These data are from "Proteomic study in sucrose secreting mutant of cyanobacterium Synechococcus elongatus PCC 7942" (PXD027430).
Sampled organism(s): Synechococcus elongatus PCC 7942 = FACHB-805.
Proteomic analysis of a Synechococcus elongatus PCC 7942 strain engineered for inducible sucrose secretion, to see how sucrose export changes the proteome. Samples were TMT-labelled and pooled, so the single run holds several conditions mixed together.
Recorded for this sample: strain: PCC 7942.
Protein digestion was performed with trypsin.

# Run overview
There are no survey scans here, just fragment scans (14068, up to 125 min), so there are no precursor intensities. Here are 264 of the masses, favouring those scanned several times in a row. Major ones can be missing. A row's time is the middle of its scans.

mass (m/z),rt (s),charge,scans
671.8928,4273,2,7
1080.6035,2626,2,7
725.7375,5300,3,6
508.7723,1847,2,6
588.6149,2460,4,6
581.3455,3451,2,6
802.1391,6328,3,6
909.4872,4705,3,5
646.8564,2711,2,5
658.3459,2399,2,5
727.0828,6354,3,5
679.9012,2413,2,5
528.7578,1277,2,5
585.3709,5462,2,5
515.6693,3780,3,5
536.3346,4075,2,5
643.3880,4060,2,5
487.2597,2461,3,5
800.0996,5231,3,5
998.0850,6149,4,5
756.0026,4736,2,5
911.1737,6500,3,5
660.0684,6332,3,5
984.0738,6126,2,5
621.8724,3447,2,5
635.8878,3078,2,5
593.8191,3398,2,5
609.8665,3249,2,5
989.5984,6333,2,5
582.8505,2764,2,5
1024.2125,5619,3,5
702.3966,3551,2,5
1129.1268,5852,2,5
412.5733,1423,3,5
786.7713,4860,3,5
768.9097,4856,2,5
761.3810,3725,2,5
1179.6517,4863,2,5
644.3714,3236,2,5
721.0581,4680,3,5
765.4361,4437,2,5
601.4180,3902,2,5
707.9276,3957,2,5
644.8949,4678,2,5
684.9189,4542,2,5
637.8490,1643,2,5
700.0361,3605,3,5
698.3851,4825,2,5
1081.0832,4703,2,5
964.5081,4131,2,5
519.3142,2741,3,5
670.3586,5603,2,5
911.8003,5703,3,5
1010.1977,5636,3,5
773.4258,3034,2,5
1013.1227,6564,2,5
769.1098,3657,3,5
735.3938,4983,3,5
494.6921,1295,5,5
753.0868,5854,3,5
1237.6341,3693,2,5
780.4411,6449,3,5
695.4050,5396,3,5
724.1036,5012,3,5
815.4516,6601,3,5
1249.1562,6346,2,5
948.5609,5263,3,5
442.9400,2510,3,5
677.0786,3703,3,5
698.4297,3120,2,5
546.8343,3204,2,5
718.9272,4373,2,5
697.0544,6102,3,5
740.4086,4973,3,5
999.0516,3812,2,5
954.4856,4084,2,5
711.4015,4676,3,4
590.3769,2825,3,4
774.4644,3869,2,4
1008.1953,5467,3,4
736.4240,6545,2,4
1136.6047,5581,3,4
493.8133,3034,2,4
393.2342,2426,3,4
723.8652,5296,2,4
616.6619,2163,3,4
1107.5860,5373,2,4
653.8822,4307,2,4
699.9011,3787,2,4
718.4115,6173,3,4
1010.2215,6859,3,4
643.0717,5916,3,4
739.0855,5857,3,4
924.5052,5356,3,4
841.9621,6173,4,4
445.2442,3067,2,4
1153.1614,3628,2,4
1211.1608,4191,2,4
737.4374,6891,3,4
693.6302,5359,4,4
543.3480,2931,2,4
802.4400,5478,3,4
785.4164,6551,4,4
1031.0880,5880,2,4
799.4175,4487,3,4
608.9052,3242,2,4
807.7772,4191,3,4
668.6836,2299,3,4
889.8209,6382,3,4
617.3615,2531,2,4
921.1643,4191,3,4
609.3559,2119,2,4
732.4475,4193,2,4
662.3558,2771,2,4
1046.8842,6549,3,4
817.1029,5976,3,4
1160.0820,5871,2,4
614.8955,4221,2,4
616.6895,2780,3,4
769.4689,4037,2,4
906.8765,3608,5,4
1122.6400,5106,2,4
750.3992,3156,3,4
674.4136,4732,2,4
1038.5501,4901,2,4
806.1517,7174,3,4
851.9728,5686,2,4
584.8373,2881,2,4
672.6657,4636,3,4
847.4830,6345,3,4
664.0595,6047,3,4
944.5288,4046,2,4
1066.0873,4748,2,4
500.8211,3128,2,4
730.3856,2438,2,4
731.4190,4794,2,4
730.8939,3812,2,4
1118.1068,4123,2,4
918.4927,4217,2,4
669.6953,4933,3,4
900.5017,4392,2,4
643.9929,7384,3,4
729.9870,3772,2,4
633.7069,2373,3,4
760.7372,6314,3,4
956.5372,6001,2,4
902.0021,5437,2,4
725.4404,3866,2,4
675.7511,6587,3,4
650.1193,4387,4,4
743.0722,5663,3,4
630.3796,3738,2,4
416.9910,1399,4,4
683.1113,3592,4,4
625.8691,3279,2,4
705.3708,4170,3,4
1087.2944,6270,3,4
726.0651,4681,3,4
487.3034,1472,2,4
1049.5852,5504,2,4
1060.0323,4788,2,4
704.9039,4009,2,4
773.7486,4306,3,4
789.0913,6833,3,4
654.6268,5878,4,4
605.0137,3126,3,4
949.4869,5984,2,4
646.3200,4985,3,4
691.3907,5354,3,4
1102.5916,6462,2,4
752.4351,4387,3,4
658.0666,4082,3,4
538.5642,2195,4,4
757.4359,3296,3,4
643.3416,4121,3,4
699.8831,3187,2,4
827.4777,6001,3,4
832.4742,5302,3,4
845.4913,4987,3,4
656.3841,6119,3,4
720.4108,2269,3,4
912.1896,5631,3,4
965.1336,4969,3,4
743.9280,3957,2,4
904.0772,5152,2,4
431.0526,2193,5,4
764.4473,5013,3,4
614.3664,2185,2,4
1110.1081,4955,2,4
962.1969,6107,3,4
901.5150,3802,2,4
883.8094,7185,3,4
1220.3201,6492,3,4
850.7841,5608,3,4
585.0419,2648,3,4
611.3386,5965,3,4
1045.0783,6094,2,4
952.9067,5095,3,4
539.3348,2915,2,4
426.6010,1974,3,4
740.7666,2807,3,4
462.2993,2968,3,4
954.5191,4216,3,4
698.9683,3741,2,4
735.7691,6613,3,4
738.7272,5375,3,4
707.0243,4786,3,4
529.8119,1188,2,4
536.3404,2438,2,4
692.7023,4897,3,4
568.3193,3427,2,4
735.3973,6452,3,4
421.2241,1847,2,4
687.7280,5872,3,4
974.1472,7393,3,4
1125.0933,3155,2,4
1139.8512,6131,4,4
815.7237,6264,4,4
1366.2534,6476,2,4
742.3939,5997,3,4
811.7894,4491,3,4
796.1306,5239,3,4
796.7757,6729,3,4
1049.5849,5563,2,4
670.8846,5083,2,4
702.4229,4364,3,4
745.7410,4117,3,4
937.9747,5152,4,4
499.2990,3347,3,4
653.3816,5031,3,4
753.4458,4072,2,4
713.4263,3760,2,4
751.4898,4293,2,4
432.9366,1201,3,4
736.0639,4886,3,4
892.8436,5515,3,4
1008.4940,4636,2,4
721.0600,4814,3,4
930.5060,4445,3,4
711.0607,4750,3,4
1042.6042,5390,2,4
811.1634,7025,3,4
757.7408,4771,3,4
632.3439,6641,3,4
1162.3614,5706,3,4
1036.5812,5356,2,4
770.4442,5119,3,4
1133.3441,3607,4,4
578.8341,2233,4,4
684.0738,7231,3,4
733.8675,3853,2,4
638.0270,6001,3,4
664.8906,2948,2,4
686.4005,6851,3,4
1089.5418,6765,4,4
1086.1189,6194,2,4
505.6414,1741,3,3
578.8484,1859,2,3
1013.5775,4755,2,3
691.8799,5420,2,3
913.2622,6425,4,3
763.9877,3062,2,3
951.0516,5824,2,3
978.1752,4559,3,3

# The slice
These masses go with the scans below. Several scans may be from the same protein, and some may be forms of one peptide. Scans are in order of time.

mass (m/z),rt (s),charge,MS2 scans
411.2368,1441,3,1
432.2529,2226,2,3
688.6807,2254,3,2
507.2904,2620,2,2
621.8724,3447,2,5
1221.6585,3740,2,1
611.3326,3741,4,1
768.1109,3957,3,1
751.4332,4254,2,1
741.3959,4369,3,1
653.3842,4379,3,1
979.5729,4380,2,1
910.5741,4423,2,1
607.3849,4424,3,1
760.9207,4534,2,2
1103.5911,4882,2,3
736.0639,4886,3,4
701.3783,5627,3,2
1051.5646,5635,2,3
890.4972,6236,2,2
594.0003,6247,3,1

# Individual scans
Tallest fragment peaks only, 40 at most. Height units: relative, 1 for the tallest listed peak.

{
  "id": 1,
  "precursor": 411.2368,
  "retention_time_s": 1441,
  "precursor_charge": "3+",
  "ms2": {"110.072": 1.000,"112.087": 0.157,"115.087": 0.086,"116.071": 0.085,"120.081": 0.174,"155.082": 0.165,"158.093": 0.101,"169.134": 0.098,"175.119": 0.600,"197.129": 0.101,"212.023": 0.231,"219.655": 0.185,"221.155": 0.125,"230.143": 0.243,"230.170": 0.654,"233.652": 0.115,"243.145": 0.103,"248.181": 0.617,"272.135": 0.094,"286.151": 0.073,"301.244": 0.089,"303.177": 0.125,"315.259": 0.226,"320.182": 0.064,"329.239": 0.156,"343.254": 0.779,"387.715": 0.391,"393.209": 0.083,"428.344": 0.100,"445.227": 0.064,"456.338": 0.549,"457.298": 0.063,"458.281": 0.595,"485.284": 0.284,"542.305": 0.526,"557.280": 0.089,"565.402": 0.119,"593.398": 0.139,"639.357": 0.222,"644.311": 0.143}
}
Ions assigned: 175.119 is y1, 303.177 is y2, 230.143 is y3^2+, 387.715 is y6^2+, 445.227 is y7^2+, 343.254 is b1, 458.281 is b2, 158.093 is y1-NH3, 286.151 is y2-NH3, 557.280 is y4-NH3, 644.311 is y5-NH3, 315.259 is a1, 112.087 is immonium R-NH3, 230.170 is intact tag
Best hit: [TMT6plex]-LDLSDRQR (secure, 99%)
Source protein: Photosystem II extrinsic protein U (psbU, Q31M07)
Apparently also in the isolation window: [TMT6plex]-LLHPGPVNR (3+, m/z 411.25): 456.338 is b2, 485.284 is y4, 542.305 is y5, 593.398 is b3, 639.357 is y6

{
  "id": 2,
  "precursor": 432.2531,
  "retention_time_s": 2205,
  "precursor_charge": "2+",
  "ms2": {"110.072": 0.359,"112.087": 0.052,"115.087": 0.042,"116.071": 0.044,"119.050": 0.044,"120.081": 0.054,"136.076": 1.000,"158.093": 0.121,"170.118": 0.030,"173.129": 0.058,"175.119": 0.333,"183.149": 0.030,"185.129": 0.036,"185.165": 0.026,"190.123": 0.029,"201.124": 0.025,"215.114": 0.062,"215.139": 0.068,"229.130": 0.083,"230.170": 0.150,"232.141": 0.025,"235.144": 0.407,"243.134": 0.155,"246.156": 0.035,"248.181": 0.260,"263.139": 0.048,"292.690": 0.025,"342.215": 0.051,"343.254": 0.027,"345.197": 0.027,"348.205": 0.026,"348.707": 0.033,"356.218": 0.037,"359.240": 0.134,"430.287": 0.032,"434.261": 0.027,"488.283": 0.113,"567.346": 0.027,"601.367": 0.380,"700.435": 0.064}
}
Ions assigned: nothing assigned
Best hit: no peptide assigned

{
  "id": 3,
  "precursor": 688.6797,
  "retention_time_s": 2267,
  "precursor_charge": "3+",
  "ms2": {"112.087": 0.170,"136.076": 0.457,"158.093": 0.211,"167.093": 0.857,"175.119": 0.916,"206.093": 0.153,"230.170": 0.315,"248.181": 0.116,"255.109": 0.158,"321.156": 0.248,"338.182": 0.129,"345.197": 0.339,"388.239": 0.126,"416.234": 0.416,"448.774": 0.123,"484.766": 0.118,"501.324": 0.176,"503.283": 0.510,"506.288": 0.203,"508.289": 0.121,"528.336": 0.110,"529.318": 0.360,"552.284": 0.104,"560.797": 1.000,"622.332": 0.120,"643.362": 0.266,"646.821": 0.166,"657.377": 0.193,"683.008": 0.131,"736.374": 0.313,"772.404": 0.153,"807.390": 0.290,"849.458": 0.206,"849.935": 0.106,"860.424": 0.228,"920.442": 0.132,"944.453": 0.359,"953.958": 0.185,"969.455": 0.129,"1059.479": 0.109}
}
Ions assigned: 175.119 is y1, 338.182 is y2, 508.289 is y4, 622.332 is y5, 736.374 is y6, 849.458 is y7, 503.283 is y8^2+, 560.797 is y9^2+, 646.821 is y11^2+, 860.424 is y15^2+, 345.197 is b1, 416.234 is b2, 529.318 is b3, 643.362 is b4, 772.404 is b5, 944.453 is b7, 1059.479 is b8, 807.390 is b13^2+, 158.093 is y1-NH3, 321.156 is y2-NH3, 552.284 is y9-NH3^2+, 388.239 is a2, 501.324 is a3, 683.008 is precursor-NH3^3+, 112.087 is immonium R-NH3, 136.076 is immonium Y, 230.170 is intact tag
Best hit: [TMT6plex]-DALNEGDDRINNGIYR (secure, 99%)
Source protein: Photosystem II extrinsic protein U (psbU, Q31M07)

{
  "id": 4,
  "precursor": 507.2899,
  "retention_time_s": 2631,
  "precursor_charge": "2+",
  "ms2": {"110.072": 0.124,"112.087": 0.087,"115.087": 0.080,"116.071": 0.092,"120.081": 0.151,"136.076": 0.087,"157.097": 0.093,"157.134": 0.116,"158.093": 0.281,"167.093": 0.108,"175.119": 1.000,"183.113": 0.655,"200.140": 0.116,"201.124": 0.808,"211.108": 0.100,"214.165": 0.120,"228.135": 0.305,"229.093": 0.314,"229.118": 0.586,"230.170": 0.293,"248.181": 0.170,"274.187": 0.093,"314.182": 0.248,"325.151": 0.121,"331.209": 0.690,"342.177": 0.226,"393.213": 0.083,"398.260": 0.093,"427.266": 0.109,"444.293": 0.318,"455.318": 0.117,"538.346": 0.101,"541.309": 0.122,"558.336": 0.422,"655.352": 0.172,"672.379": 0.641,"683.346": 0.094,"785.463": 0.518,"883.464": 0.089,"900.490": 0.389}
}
Ions assigned: 175.119 is y1, 274.187 is y2, 331.209 is y3, 444.293 is y4, 558.336 is y5, 672.379 is y6, 785.463 is y7, 900.490 is y8, 229.118 is b2, 158.093 is y1-NH3, 314.182 is y3-NH3, 427.266 is y4-NH3, 541.309 is y5-NH3, 655.352 is y6-NH3, 883.464 is y8-NH3, 211.108 is b2-H2O, 201.124 is a2, 157.097 is GV internal, 200.140 is LN-CO internal, 228.135 is LN internal, 229.093 is NN internal, 342.177 is LNN internal, 112.087 is immonium R-NH3
Best hit: LDLNNIGVR (secure, 99%)
Source protein: Photosystem II extrinsic protein U (psbU, Q31M07)

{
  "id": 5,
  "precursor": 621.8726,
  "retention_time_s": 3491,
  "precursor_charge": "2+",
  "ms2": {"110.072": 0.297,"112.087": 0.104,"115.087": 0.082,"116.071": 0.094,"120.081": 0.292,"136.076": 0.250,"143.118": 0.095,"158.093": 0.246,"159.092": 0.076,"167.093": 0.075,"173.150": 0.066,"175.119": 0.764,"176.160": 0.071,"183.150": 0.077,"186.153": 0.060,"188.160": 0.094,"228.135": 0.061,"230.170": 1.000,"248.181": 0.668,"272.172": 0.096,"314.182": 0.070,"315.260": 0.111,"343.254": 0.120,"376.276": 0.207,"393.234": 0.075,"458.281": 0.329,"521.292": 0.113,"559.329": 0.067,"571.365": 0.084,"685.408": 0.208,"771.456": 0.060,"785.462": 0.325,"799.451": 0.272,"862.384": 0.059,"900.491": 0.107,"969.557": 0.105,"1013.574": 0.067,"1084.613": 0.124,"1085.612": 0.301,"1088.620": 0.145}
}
Relative to scan 4, the neutral mass is about 229.17 Da heavier. Recurring here: scan 4's y1, y7 and y8. Shifted by that mass: that scan's b2 to 458.281.
Ions assigned: 175.119 is y1, 785.462 is y7, 393.234 is y7^2+, 900.491 is y8, 343.254 is b1, 458.281 is b2, 571.365 is b3, 685.408 is b4, 799.451 is b5, 969.557 is b7, 158.093 is y1-NH3, 314.182 is y3-NH3, 315.260 is a1, 771.456 is a5, 112.087 is immonium R-NH3, 230.170 is intact tag
Best hit: [TMT6plex]-LDLNNIGVR (secure, 99%)
Source protein: Photosystem II extrinsic protein U (psbU, Q31M07)

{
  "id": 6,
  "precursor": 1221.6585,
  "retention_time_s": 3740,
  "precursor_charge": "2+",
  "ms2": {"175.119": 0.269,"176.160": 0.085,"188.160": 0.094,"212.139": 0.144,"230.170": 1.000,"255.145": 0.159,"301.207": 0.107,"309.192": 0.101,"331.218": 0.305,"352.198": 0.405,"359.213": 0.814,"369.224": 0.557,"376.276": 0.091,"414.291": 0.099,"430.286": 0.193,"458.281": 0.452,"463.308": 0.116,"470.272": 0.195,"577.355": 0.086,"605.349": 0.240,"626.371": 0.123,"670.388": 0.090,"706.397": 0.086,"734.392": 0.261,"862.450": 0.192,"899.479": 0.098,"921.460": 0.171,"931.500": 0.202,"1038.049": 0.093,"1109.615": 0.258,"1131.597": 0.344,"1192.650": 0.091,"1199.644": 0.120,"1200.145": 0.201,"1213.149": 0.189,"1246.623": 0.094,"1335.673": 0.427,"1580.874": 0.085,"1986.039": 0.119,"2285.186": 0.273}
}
Ions assigned: 175.119 is y1, 369.224 is y3, 470.272 is y4, 670.388 is y6, 931.500 is y8, 1580.874 is y11, 359.213 is b1, 458.281 is b2, 605.349 is b3, 734.392 is b4, 862.450 is b5, 255.145 is y2-NH3, 352.198 is y3-NH3, 331.218 is a1, 430.286 is a2, 577.355 is a3, 706.397 is a4, 1213.149 is precursor-NH3^2+, 230.170 is intact tag
Best hit: [TMT6plex]-EVFEQYK[TMT6plex]ENFTVTPPR (secure, 99%)
Source protein: Photosystem II extrinsic protein U (psbU, Q31M07)

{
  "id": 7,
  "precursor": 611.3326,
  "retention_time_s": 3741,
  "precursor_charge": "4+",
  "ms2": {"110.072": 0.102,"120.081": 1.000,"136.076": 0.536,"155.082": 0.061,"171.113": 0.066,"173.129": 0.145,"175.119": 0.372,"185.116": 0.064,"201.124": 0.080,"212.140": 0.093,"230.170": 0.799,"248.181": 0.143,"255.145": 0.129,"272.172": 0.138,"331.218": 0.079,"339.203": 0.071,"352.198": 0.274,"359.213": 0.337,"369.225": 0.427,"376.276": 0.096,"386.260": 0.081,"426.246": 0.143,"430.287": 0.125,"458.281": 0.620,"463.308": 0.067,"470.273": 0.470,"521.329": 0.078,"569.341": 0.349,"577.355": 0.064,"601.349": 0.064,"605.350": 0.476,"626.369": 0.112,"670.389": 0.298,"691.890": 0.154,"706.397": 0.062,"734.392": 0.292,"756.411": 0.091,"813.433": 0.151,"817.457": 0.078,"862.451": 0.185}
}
The same neutral mass as scan 6, at another charge and at about the same time. Shared peaks include that scan's b2, b3, b4, b5, y1, y3, y4 and y6.
Ions assigned: 175.119 is y1, 272.172 is y2, 369.225 is y3, 185.116 is y3^2+, 470.273 is y4, 569.341 is y5, 670.389 is y6, 817.457 is y7, 359.213 is b1, 458.281 is b2, 605.350 is b3, 734.392 is b4, 862.451 is b5, 691.890 is b7^2+, 756.411 is b8^2+, 813.433 is b9^2+, 255.145 is y2-NH3, 352.198 is y3-NH3, 331.218 is a1, 430.287 is a2, 577.355 is a3, 706.397 is a4, 173.129 is TV-CO internal, 201.124 is TV internal, 521.329 is YK[TMT6plex] internal, 601.349 is K[TMT6plex]EN internal, 120.081 is immonium F, 136.076 is immonium Y, 230.170 is intact tag
Best hit: [TMT6plex]-EVFEQYK[TMT6plex]ENFTVTPPR (secure, 99%)
Source protein: Photosystem II extrinsic protein U (psbU, Q31M07)

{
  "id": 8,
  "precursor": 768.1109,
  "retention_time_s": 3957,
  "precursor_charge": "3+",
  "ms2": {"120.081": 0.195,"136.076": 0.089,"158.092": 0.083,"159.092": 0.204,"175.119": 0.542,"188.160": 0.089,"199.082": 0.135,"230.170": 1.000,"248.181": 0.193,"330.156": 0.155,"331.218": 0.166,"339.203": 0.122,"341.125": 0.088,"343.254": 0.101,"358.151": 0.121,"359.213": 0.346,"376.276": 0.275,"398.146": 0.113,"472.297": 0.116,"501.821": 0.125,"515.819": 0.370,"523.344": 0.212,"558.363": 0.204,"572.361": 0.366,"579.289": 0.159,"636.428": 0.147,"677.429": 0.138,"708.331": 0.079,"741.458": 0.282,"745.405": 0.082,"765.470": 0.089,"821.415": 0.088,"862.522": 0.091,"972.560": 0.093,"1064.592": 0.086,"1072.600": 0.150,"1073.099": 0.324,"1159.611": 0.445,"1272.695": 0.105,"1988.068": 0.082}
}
Ions assigned: 175.119 is y1, 579.289 is y4, 708.331 is y5, 821.415 is y6, 1159.611 is y9, 1272.695 is y10, 972.560 is y15^2+, 359.213 is b1, 472.297 is b2, 515.819 is b6^2+, 572.361 is b7^2+, 677.429 is b9^2+, 741.458 is b10^2+, 862.522 is b12^2+, 158.092 is y1-NH3, 331.218 is a1, 339.203 is PLQ internal, 120.081 is immonium F, 230.170 is intact tag
Best hit: [TMT6plex]-ELGSGK[TMT6plex]LPLQIEQFER (secure, 99%)
Source protein: Global nitrogen regulator (ntcA, P29283)

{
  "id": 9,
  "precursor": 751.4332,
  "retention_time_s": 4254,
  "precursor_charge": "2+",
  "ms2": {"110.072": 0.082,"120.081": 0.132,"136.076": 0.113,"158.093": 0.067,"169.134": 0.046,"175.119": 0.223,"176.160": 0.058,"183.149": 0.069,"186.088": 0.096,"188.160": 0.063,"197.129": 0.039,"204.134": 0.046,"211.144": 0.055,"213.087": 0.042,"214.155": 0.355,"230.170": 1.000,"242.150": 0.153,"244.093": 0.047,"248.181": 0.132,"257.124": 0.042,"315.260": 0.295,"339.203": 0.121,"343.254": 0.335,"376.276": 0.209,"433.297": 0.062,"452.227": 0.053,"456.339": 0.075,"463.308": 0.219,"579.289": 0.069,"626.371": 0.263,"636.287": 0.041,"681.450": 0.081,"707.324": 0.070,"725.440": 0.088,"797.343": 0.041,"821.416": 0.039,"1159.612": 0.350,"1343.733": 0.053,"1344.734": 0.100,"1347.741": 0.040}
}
Compared with scan 8, the neutral mass is about 800.46 Da lighter. Shared peaks include scan 8's y1, y4, y6 and y9.
Ions assigned: 175.119 is y1, 579.289 is y4, 821.416 is y6, 1159.612 is y9, 343.254 is b1, 681.450 is b4, 158.093 is y1-NH3, 315.260 is a1, 339.203 is PLQ internal, 120.081 is immonium F, 230.170 is intact tag
Best hit: [TMT6plex]-LPLQIEQFER (probable, 90%)
Source protein: Global nitrogen regulator (ntcA, P29283)

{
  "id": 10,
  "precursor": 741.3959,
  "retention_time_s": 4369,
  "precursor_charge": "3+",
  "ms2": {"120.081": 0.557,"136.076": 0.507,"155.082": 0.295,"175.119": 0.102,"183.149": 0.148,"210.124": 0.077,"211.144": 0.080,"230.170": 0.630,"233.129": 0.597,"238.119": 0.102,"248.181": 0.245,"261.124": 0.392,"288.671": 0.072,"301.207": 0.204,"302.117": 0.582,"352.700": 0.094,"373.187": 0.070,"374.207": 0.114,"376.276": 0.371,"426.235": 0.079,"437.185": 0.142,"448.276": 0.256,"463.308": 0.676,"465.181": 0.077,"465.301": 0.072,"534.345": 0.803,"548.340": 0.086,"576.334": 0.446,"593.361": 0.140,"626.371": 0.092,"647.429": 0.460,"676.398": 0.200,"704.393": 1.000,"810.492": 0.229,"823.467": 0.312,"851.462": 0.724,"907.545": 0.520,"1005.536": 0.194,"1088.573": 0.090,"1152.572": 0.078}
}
Ions assigned: 376.276 is y1, 463.308 is y2, 534.345 is y3, 647.429 is y4, 810.492 is y5, 907.545 is y6, 301.207 is b1, 448.276 is b2, 576.334 is b3, 704.393 is b4, 851.462 is b5, 1005.536 is b7, 1152.572 is b8, 1088.573 is b8-CH4SO, 548.340 is a3, 676.398 is a4, 823.467 is a5, 155.082 is PG internal, 233.129 is YP-CO internal, 261.124 is YP internal, 302.117 is PGM[Oxidation] internal, 373.187 is QFP internal, 374.207 is PYL internal, 465.181 is PGM[Oxidation]Y internal, 120.081 is immonium F, 136.076 is immonium Y, 230.170 is intact tag
Best hit: [TMT6plex]-AFQQFPGM[Oxidation]YPYLASK[TMT6plex] (secure, 99%)
Source protein: Photosystem II extrinsic protein U (psbU, Q31M07)

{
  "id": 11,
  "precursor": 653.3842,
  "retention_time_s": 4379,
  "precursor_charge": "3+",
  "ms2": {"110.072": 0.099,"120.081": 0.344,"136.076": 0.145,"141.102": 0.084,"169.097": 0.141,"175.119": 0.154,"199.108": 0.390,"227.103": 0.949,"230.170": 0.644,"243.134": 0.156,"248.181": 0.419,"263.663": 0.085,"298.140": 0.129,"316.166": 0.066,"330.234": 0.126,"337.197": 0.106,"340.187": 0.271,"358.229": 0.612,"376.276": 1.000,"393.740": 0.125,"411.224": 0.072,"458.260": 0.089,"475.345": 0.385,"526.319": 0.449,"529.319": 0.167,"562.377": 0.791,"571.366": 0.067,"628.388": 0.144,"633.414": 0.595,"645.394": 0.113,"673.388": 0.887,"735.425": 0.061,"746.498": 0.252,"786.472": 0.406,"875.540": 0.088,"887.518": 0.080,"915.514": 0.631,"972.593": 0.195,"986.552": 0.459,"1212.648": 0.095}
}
Ions assigned: 376.276 is y1, 475.345 is y2, 562.377 is y3, 633.414 is y4, 746.498 is y5, 875.540 is y6, 972.593 is y7, 358.229 is b1, 526.319 is b3, 673.388 is b4, 786.472 is b5, 915.514 is b6, 986.552 is b7, 1212.648 is b9, 330.234 is a1, 645.394 is a4, 887.518 is a6, 141.102 is PA-CO internal, 169.097 is PA internal, 199.108 is PE-CO internal, 227.103 is PE internal, 243.134 is LE internal, 298.140 is EAP internal, 316.166 is PAF internal, 340.187 is PEL internal, 411.224 is LEAP internal, 120.081 is immonium F, 230.170 is intact tag
Best hit: [TMT6plex]-QPAFLEAPELASVK[TMT6plex] (secure, 99%)
Source protein: DUF2488 family protein (Synpcc7942_0988, Q31PK1)

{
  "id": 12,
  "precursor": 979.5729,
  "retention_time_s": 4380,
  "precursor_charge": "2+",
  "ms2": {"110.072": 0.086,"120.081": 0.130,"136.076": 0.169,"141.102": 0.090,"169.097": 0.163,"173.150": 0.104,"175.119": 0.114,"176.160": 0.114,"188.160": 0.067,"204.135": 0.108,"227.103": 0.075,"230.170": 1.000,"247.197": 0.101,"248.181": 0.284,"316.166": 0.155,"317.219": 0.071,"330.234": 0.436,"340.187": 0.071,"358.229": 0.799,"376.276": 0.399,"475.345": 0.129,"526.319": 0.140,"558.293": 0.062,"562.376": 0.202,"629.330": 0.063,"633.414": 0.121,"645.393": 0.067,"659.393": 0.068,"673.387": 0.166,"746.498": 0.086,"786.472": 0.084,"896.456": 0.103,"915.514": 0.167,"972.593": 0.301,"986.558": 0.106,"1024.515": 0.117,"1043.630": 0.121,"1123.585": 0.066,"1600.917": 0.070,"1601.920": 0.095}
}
The same neutral mass as scan 11, in a different charge state and at about the same time. Shared peaks include scan 11's b6, b7, y1, y2, y3, y4, y5 and y7.
Ions assigned: 376.276 is y1, 475.345 is y2, 562.376 is y3, 633.414 is y4, 746.498 is y5, 972.593 is y7, 1043.630 is y8, 1600.917 is y13, 358.229 is b1, 526.319 is b3, 673.387 is b4, 786.472 is b5, 915.514 is b6, 986.558 is b7, 330.234 is a1, 645.393 is a4, 141.102 is PA-CO internal, 169.097 is PA internal, 227.103 is PE internal, 316.166 is PAF internal, 340.187 is PEL internal, 558.293 is PAFLE internal, 629.330 is PAFLEA internal, 120.081 is immonium F, 230.170 is intact tag, 1601.920 is y13 13C
Best hit: [TMT6plex]-QPAFLEAPELASVK[TMT6plex] (secure, 99%)
Source protein: DUF2488 family protein (Synpcc7942_0988, Q31PK1)

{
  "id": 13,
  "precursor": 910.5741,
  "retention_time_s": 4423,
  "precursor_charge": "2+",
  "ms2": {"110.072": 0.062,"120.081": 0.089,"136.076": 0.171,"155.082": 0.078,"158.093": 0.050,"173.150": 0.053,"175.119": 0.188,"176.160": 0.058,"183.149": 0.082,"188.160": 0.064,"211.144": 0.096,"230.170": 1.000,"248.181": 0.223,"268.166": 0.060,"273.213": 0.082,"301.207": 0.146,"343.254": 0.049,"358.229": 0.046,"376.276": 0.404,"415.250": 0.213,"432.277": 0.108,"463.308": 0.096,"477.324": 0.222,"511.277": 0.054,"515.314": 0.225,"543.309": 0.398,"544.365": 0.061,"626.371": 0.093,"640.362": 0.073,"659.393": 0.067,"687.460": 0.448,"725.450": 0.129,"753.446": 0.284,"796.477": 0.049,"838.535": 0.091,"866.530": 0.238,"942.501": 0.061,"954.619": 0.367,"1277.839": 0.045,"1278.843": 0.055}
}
Ions assigned: 376.276 is y1, 477.324 is y2, 687.460 is y4, 954.619 is y7, 1277.839 is y10, 301.207 is b1, 415.250 is b2, 543.309 is b3, 640.362 is b4, 753.446 is b5, 866.530 is b6, 273.213 is a1, 515.314 is a3, 725.450 is a5, 838.535 is a6, 155.082 is PG internal, 183.149 is PL-CO internal, 211.144 is PL internal, 268.166 is LPG internal, 230.170 is intact tag, 1278.843 is y10 13C
Best hit: [TMT6plex]-ANQPLLPGLPITK[TMT6plex] (secure, 99%)
Source protein: DUF2839 domain-containing protein (Synpcc7942_0658, Q31QH9)

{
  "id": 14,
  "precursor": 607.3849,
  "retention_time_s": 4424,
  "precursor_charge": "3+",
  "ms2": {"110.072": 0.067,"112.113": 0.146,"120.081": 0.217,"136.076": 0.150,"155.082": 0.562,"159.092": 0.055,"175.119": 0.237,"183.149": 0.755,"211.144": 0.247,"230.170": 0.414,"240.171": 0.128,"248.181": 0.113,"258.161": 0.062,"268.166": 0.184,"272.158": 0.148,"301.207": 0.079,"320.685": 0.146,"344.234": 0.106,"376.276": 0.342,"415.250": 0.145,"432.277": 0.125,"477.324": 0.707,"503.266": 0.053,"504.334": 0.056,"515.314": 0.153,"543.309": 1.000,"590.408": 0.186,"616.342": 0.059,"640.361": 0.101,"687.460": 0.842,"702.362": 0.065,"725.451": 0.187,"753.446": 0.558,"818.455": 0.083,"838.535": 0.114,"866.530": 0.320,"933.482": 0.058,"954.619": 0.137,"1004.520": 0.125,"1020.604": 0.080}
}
Same neutral mass as scan 13, in a different charge state and at about the same time. Shared peaks include scan 13's b3, b4, b5, b6, y1, y2, y4 and y7.
Ions assigned: 376.276 is y1, 477.324 is y2, 590.408 is y3, 687.460 is y4, 344.234 is y4^2+, 954.619 is y7, 301.207 is b1, 415.250 is b2, 543.309 is b3, 640.361 is b4, 753.446 is b5, 866.530 is b6, 1020.604 is b8, 515.314 is a3, 725.451 is a5, 838.535 is a6, 155.082 is PG internal, 183.149 is PL-CO internal, 211.144 is PL internal, 268.166 is LPG internal, 230.170 is intact tag
Best hit: [TMT6plex]-ANQPLLPGLPITK[TMT6plex] (secure, 99%)
Source protein: DUF2839 domain-containing protein (Synpcc7942_0658, Q31QH9)

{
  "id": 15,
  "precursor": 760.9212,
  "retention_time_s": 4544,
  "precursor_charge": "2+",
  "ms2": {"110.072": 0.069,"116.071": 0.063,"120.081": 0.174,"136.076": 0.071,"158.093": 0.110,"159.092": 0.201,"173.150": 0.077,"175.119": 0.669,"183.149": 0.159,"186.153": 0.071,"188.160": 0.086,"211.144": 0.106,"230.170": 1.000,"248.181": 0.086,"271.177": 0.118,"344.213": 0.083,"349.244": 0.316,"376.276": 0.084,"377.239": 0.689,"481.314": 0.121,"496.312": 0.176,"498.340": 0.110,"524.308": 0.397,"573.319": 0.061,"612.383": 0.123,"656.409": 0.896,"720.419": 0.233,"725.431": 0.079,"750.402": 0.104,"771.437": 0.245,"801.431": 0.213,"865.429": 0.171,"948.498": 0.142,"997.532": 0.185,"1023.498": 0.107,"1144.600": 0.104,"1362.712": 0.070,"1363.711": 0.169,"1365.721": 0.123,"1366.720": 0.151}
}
Ions assigned: 175.119 is y1, 720.419 is y5, 344.213 is b1, 573.319 is b3, 801.431 is b5, 948.498 is b6, 158.093 is y1-NH3, 120.081 is immonium F, 159.092 is immonium W, 230.170 is intact tag
Best hit: [TMT6plex]-NQTIDFWLVR (probable, 90%)
Source protein: DUF2488 family protein (Synpcc7942_0988, Q31PK1)

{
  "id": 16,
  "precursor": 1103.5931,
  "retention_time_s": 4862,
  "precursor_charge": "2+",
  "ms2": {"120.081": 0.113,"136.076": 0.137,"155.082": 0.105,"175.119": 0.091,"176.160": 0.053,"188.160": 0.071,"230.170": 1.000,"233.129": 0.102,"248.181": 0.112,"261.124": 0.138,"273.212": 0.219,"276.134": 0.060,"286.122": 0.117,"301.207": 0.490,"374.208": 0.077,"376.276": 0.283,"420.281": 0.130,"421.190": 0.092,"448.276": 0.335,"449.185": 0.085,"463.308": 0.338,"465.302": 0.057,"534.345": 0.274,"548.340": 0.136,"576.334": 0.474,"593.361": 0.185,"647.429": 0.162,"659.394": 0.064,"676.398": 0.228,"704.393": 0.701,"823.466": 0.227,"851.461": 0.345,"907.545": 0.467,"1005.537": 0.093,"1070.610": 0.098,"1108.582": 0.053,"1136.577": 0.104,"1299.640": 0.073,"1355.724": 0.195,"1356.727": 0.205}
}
Compared with scan 10, the neutral mass is about 15.99 Da lighter. Shared peaks include scan 10's b4, b5, b7, y1, y2, y3, y4 and y6. Moved by the same mass: that scan's b8 to 1136.577.
Ions assigned: 376.276 is y1, 463.308 is y2, 534.345 is y3, 647.429 is y4, 907.545 is y6, 1070.610 is y7, 1355.724 is y10, 301.207 is b1, 448.276 is b2, 576.334 is b3, 704.393 is b4, 851.461 is b5, 1005.537 is b7, 1136.577 is b8, 1299.640 is b9, 273.212 is a1, 420.281 is a2, 548.340 is a3, 676.398 is a4, 823.466 is a5, 1108.582 is a8, 155.082 is PG internal, 233.129 is YP-CO internal, 261.124 is YP internal, 276.134 is FQ internal, 286.122 is PGM internal, 374.208 is PYL internal, 449.185 is PGMY internal, 120.081 is immonium F, 136.076 is immonium Y, 230.170 is intact tag, 1356.727 is y10 13C
Best hit: [TMT6plex]-AFQQFPGMYPYLASK[TMT6plex] (secure, 99%)
Source protein: Photosystem II extrinsic protein U (psbU, Q31M07)

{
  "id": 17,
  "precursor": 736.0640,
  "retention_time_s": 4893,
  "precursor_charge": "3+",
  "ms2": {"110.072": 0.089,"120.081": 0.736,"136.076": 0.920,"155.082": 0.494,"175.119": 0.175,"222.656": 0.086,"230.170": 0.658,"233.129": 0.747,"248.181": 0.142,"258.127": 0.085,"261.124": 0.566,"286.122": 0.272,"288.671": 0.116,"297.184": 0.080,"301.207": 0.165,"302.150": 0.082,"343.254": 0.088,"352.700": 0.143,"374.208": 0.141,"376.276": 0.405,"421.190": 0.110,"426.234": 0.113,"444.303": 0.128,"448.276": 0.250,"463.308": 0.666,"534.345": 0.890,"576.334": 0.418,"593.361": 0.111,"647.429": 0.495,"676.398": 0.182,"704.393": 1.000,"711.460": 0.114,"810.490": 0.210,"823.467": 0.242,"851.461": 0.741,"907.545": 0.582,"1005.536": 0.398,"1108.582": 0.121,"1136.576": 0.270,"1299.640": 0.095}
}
The same neutral mass as scan 16, in a different charge state. Shared peaks include scan 16's b7, b8, b9, y1, y2, y3, y4 and y6.
Ions assigned: 376.276 is y1, 463.308 is y2, 534.345 is y3, 647.429 is y4, 810.490 is y5, 907.545 is y6, 301.207 is b1, 448.276 is b2, 576.334 is b3, 704.393 is b4, 851.461 is b5, 1005.536 is b7, 1136.576 is b8, 1299.640 is b9, 676.398 is a4, 823.467 is a5, 1108.582 is a8, 155.082 is PG internal, 233.129 is YP-CO internal, 261.124 is YP internal, 286.122 is PGM internal, 302.150 is FPG internal, 374.208 is PYL internal, 120.081 is immonium F, 136.076 is immonium Y, 230.170 is intact tag
Best hit: [TMT6plex]-AFQQFPGMYPYLASK[TMT6plex] (secure, 99%)
Source protein: Photosystem II extrinsic protein U (psbU, Q31M07)

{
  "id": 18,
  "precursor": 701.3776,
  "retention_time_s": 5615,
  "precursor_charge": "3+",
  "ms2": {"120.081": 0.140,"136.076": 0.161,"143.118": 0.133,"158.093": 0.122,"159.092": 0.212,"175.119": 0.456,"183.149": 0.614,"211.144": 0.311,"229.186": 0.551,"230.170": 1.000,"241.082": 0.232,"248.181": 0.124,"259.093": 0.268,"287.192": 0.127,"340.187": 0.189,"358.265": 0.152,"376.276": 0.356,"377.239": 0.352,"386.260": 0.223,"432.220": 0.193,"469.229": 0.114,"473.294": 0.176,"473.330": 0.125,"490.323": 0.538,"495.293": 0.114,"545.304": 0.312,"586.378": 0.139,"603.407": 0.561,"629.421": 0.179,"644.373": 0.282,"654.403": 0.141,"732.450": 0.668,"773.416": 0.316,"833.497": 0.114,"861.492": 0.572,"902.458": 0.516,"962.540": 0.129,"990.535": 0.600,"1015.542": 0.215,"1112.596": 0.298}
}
Ions assigned: 175.119 is y1, 432.220 is y3, 545.304 is y4, 644.373 is y5, 773.416 is y6, 902.458 is y7, 1015.542 is y8, 1112.596 is y9, 377.239 is b1, 490.323 is b2, 603.407 is b3, 732.450 is b4, 861.492 is b5, 990.535 is b6, 158.093 is y1-NH3, 833.497 is a5, 962.540 is a6, 183.149 is PL-CO internal, 211.144 is PL internal, 241.082 is EE-H2O internal, 259.093 is EE internal, 340.187 is EPL internal, 469.229 is EEPL internal, 120.081 is immonium F, 230.170 is intact tag
Best hit: [TMT6plex]-FLLEEEPLEEVLQER (secure, 99%)
Source protein: DUF2488 family protein (Synpcc7942_0988, Q31PK1)

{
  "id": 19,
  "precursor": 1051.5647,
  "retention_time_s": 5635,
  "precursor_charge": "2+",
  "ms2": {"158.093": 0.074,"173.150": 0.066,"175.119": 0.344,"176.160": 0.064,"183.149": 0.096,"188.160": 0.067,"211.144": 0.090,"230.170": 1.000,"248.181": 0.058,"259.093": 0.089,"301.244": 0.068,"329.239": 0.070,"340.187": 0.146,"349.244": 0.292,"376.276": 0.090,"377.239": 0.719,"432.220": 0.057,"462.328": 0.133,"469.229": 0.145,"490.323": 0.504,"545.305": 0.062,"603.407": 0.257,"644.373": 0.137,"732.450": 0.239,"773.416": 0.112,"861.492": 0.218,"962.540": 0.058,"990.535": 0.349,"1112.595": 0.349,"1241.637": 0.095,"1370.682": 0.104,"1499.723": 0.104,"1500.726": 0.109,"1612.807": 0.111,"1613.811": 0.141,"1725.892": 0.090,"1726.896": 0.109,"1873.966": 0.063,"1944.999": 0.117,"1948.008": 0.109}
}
The same neutral mass as scan 18, in a different charge state and at about the same time. Recurring here: that scan's b5, b6, y1, y3, y4, y5, y6 and y9.
Ions assigned: 175.119 is y1, 432.220 is y3, 545.305 is y4, 644.373 is y5, 773.416 is y6, 1112.595 is y9, 1241.637 is y10, 1370.682 is y11, 1499.723 is y12, 1612.807 is y13, 1725.892 is y14, 377.239 is b1, 490.323 is b2, 603.407 is b3, 732.450 is b4, 861.492 is b5, 990.535 is b6, 158.093 is y1-NH3, 349.244 is a1, 462.328 is a2, 962.540 is a6, 183.149 is PL-CO internal, 211.144 is PL internal, 259.093 is EE internal, 340.187 is EPL internal, 469.229 is EEPL internal, 230.170 is intact tag, 1500.726 is y12 13C, 1613.811 is y13 13C, 1726.896 is y14 13C
Best hit: [TMT6plex]-FLLEEEPLEEVLQER (secure, 99%)
Source protein: DUF2488 family protein (Synpcc7942_0988, Q31PK1)

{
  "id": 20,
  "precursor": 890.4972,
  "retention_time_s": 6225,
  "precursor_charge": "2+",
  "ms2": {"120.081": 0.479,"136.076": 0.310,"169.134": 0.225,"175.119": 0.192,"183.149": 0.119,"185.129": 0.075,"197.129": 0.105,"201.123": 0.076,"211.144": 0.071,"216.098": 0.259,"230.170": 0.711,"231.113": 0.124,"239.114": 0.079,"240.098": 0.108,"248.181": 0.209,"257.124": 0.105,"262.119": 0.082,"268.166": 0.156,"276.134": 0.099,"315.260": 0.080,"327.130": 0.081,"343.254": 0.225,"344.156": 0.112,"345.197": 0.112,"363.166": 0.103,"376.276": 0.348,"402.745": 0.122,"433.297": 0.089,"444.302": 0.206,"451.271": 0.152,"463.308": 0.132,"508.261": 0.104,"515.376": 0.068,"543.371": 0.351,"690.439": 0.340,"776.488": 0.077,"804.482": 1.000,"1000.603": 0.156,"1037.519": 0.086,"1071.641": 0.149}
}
Ions assigned: 343.254 is b1, 444.302 is b2, 543.371 is b3, 690.439 is b4, 804.482 is b5, 1000.603 is b7, 1071.641 is b8, 363.166 is y3-H2O, 315.260 is a1, 515.376 is a3, 776.488 is a5, 169.134 is PV-CO internal, 185.129 is AL internal, 197.129 is PV internal, 201.123 is TV internal, 216.098 is SQ internal, 257.124 is QQ internal, 262.119 is FN internal, 268.166 is PVA internal, 276.134 is QF internal, 344.156 is SQQ internal, 120.081 is immonium F, 230.170 is intact tag
Best hit: [TMT6plex]-ITVFNPVALSQQFS (secure, 99%)
Source protein: Global nitrogen regulator (ntcA, P29283)

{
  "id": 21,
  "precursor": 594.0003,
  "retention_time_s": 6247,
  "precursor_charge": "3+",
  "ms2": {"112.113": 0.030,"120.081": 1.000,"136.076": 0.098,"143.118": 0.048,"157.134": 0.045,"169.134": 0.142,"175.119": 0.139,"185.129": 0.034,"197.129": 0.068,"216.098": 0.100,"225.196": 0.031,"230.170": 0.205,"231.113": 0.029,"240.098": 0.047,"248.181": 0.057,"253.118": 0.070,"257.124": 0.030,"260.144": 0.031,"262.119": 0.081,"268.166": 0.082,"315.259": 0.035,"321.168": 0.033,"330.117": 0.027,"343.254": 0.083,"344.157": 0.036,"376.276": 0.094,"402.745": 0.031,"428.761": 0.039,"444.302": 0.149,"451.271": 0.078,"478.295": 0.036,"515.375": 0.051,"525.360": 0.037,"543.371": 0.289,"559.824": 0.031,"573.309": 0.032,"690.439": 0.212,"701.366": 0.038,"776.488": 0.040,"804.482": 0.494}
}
The same neutral mass as scan 20, in a different charge state and at about the same time. The peaks in common include that scan's b1, b2, b3, b4 and b5.
Ions assigned: 253.118 is y2, 343.254 is b1, 444.302 is b2, 543.371 is b3, 690.439 is b4, 804.482 is b5, 525.360 is b3-H2O, 315.259 is a1, 515.375 is a3, 776.488 is a5, 157.134 is AL-CO internal, 169.134 is PV-CO internal, 185.129 is AL internal, 197.129 is PV internal, 216.098 is SQ internal, 257.124 is QQ internal, 262.119 is FN internal, 268.166 is PVA internal, 344.157 is SQQ internal, 120.081 is immonium F, 230.170 is intact tag
Best hit: [TMT6plex]-ITVFNPVALSQQFS (probable, 90%)
Source protein: Global nitrogen regulator (ntcA, P29283)

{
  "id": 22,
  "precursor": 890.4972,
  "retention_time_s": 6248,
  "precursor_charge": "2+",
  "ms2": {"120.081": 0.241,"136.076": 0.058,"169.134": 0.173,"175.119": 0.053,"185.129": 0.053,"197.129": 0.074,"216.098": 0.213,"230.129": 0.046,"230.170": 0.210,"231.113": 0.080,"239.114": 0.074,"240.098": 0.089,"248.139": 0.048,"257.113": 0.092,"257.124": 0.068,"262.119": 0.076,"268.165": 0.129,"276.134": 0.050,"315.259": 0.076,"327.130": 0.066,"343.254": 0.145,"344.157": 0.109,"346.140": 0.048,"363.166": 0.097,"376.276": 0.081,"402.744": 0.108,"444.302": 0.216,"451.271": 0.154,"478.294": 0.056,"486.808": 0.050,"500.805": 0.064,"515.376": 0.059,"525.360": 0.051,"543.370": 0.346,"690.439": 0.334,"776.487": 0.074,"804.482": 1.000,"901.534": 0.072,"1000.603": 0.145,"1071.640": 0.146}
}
Same precursor as scan 20 and at about the same time. The peaks in common include that scan's b1, b2, b3, b4, b5, b7 and b8.
Ions assigned: 343.254 is b1, 444.302 is b2, 543.370 is b3, 690.439 is b4, 804.482 is b5, 901.534 is b6, 1000.603 is b7, 1071.640 is b8, 363.166 is y3-H2O, 525.360 is b3-H2O, 315.259 is a1, 515.376 is a3, 776.487 is a5, 169.134 is PV-CO internal, 185.129 is AL internal, 197.129 is PV internal, 216.098 is SQ internal, 248.139 is QF-CO internal, 257.124 is QQ internal, 262.119 is FN internal, 268.165 is PVA internal, 276.134 is QF internal, 344.157 is SQQ internal, 120.081 is immonium F, 230.170 is intact tag
Best hit: [TMT6plex]-ITVFNPVALSQQFS (secure, 99%)
Source protein: Global nitrogen regulator (ntcA, P29283)

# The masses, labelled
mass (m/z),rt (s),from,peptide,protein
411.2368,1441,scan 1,[TMT6plex]-LDLSDRQR,psbU
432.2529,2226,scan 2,unknown,-
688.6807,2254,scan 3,[TMT6plex]-DALNEGDDRINNGIYR,psbU
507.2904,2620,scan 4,LDLNNIGVR,psbU
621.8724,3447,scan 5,[TMT6plex]-LDLNNIGVR,psbU
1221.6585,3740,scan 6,[TMT6plex]-EVFEQYK[TMT6plex]ENFTVTPPR,psbU
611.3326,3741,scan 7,[TMT6plex]-EVFEQYK[TMT6plex]ENFTVTPPR,psbU
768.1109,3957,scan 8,[TMT6plex]-ELGSGK[TMT6plex]LPLQIEQFER,ntcA
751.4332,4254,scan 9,[TMT6plex]-LPLQIEQFER,ntcA
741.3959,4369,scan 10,[TMT6plex]-AFQQFPGM[Oxidation]YPYLASK[TMT6plex],psbU
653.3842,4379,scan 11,[TMT6plex]-QPAFLEAPELASVK[TMT6plex],DUF2488 family protein (Q31PK1)
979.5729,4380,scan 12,[TMT6plex]-QPAFLEAPELASVK[TMT6plex],DUF2488 family protein (Q31PK1)
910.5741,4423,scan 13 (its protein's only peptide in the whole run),[TMT6plex]-ANQPLLPGLPITK[TMT6plex],DUF2839 domain-containing protein (Q31QH9) (rests on one peptide)
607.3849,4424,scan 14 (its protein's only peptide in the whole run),[TMT6plex]-ANQPLLPGLPITK[TMT6plex],DUF2839 domain-containing protein (Q31QH9) (rests on one peptide)
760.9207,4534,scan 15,[TMT6plex]-NQTIDFWLVR,DUF2488 family protein (Q31PK1)
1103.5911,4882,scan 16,[TMT6plex]-AFQQFPGMYPYLASK[TMT6plex],psbU
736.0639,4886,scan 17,[TMT6plex]-AFQQFPGMYPYLASK[TMT6plex],psbU
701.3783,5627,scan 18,[TMT6plex]-FLLEEEPLEEVLQER,DUF2488 family protein (Q31PK1)
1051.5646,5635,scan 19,[TMT6plex]-FLLEEEPLEEVLQER,DUF2488 family protein (Q31PK1)
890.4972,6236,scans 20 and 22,[TMT6plex]-ITVFNPVALSQQFS,ntcA
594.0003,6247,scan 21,[TMT6plex]-ITVFNPVALSQQFS,ntcA

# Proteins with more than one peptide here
- Scans 1, 3, 4, 5, 6, 7, 10, 16 and 17: 5 peptides of Photosystem II extrinsic protein U (psbU, Q31M07). These scans cover residues 58-81 and 97-136 of its 136 residues.
- Scans 8, 9, 20, 21 and 22: 3 peptides of Global nitrogen regulator (ntcA, P29283). These scans cover residues 14-29 and 209-222 of its 222 residues.
- Scans 11, 12, 15, 18 and 19: 3 peptides of DUF2488 family protein (Synpcc7942_0988, Q31PK1). These scans cover residues 13-27 and 35-58 of its 108 residues.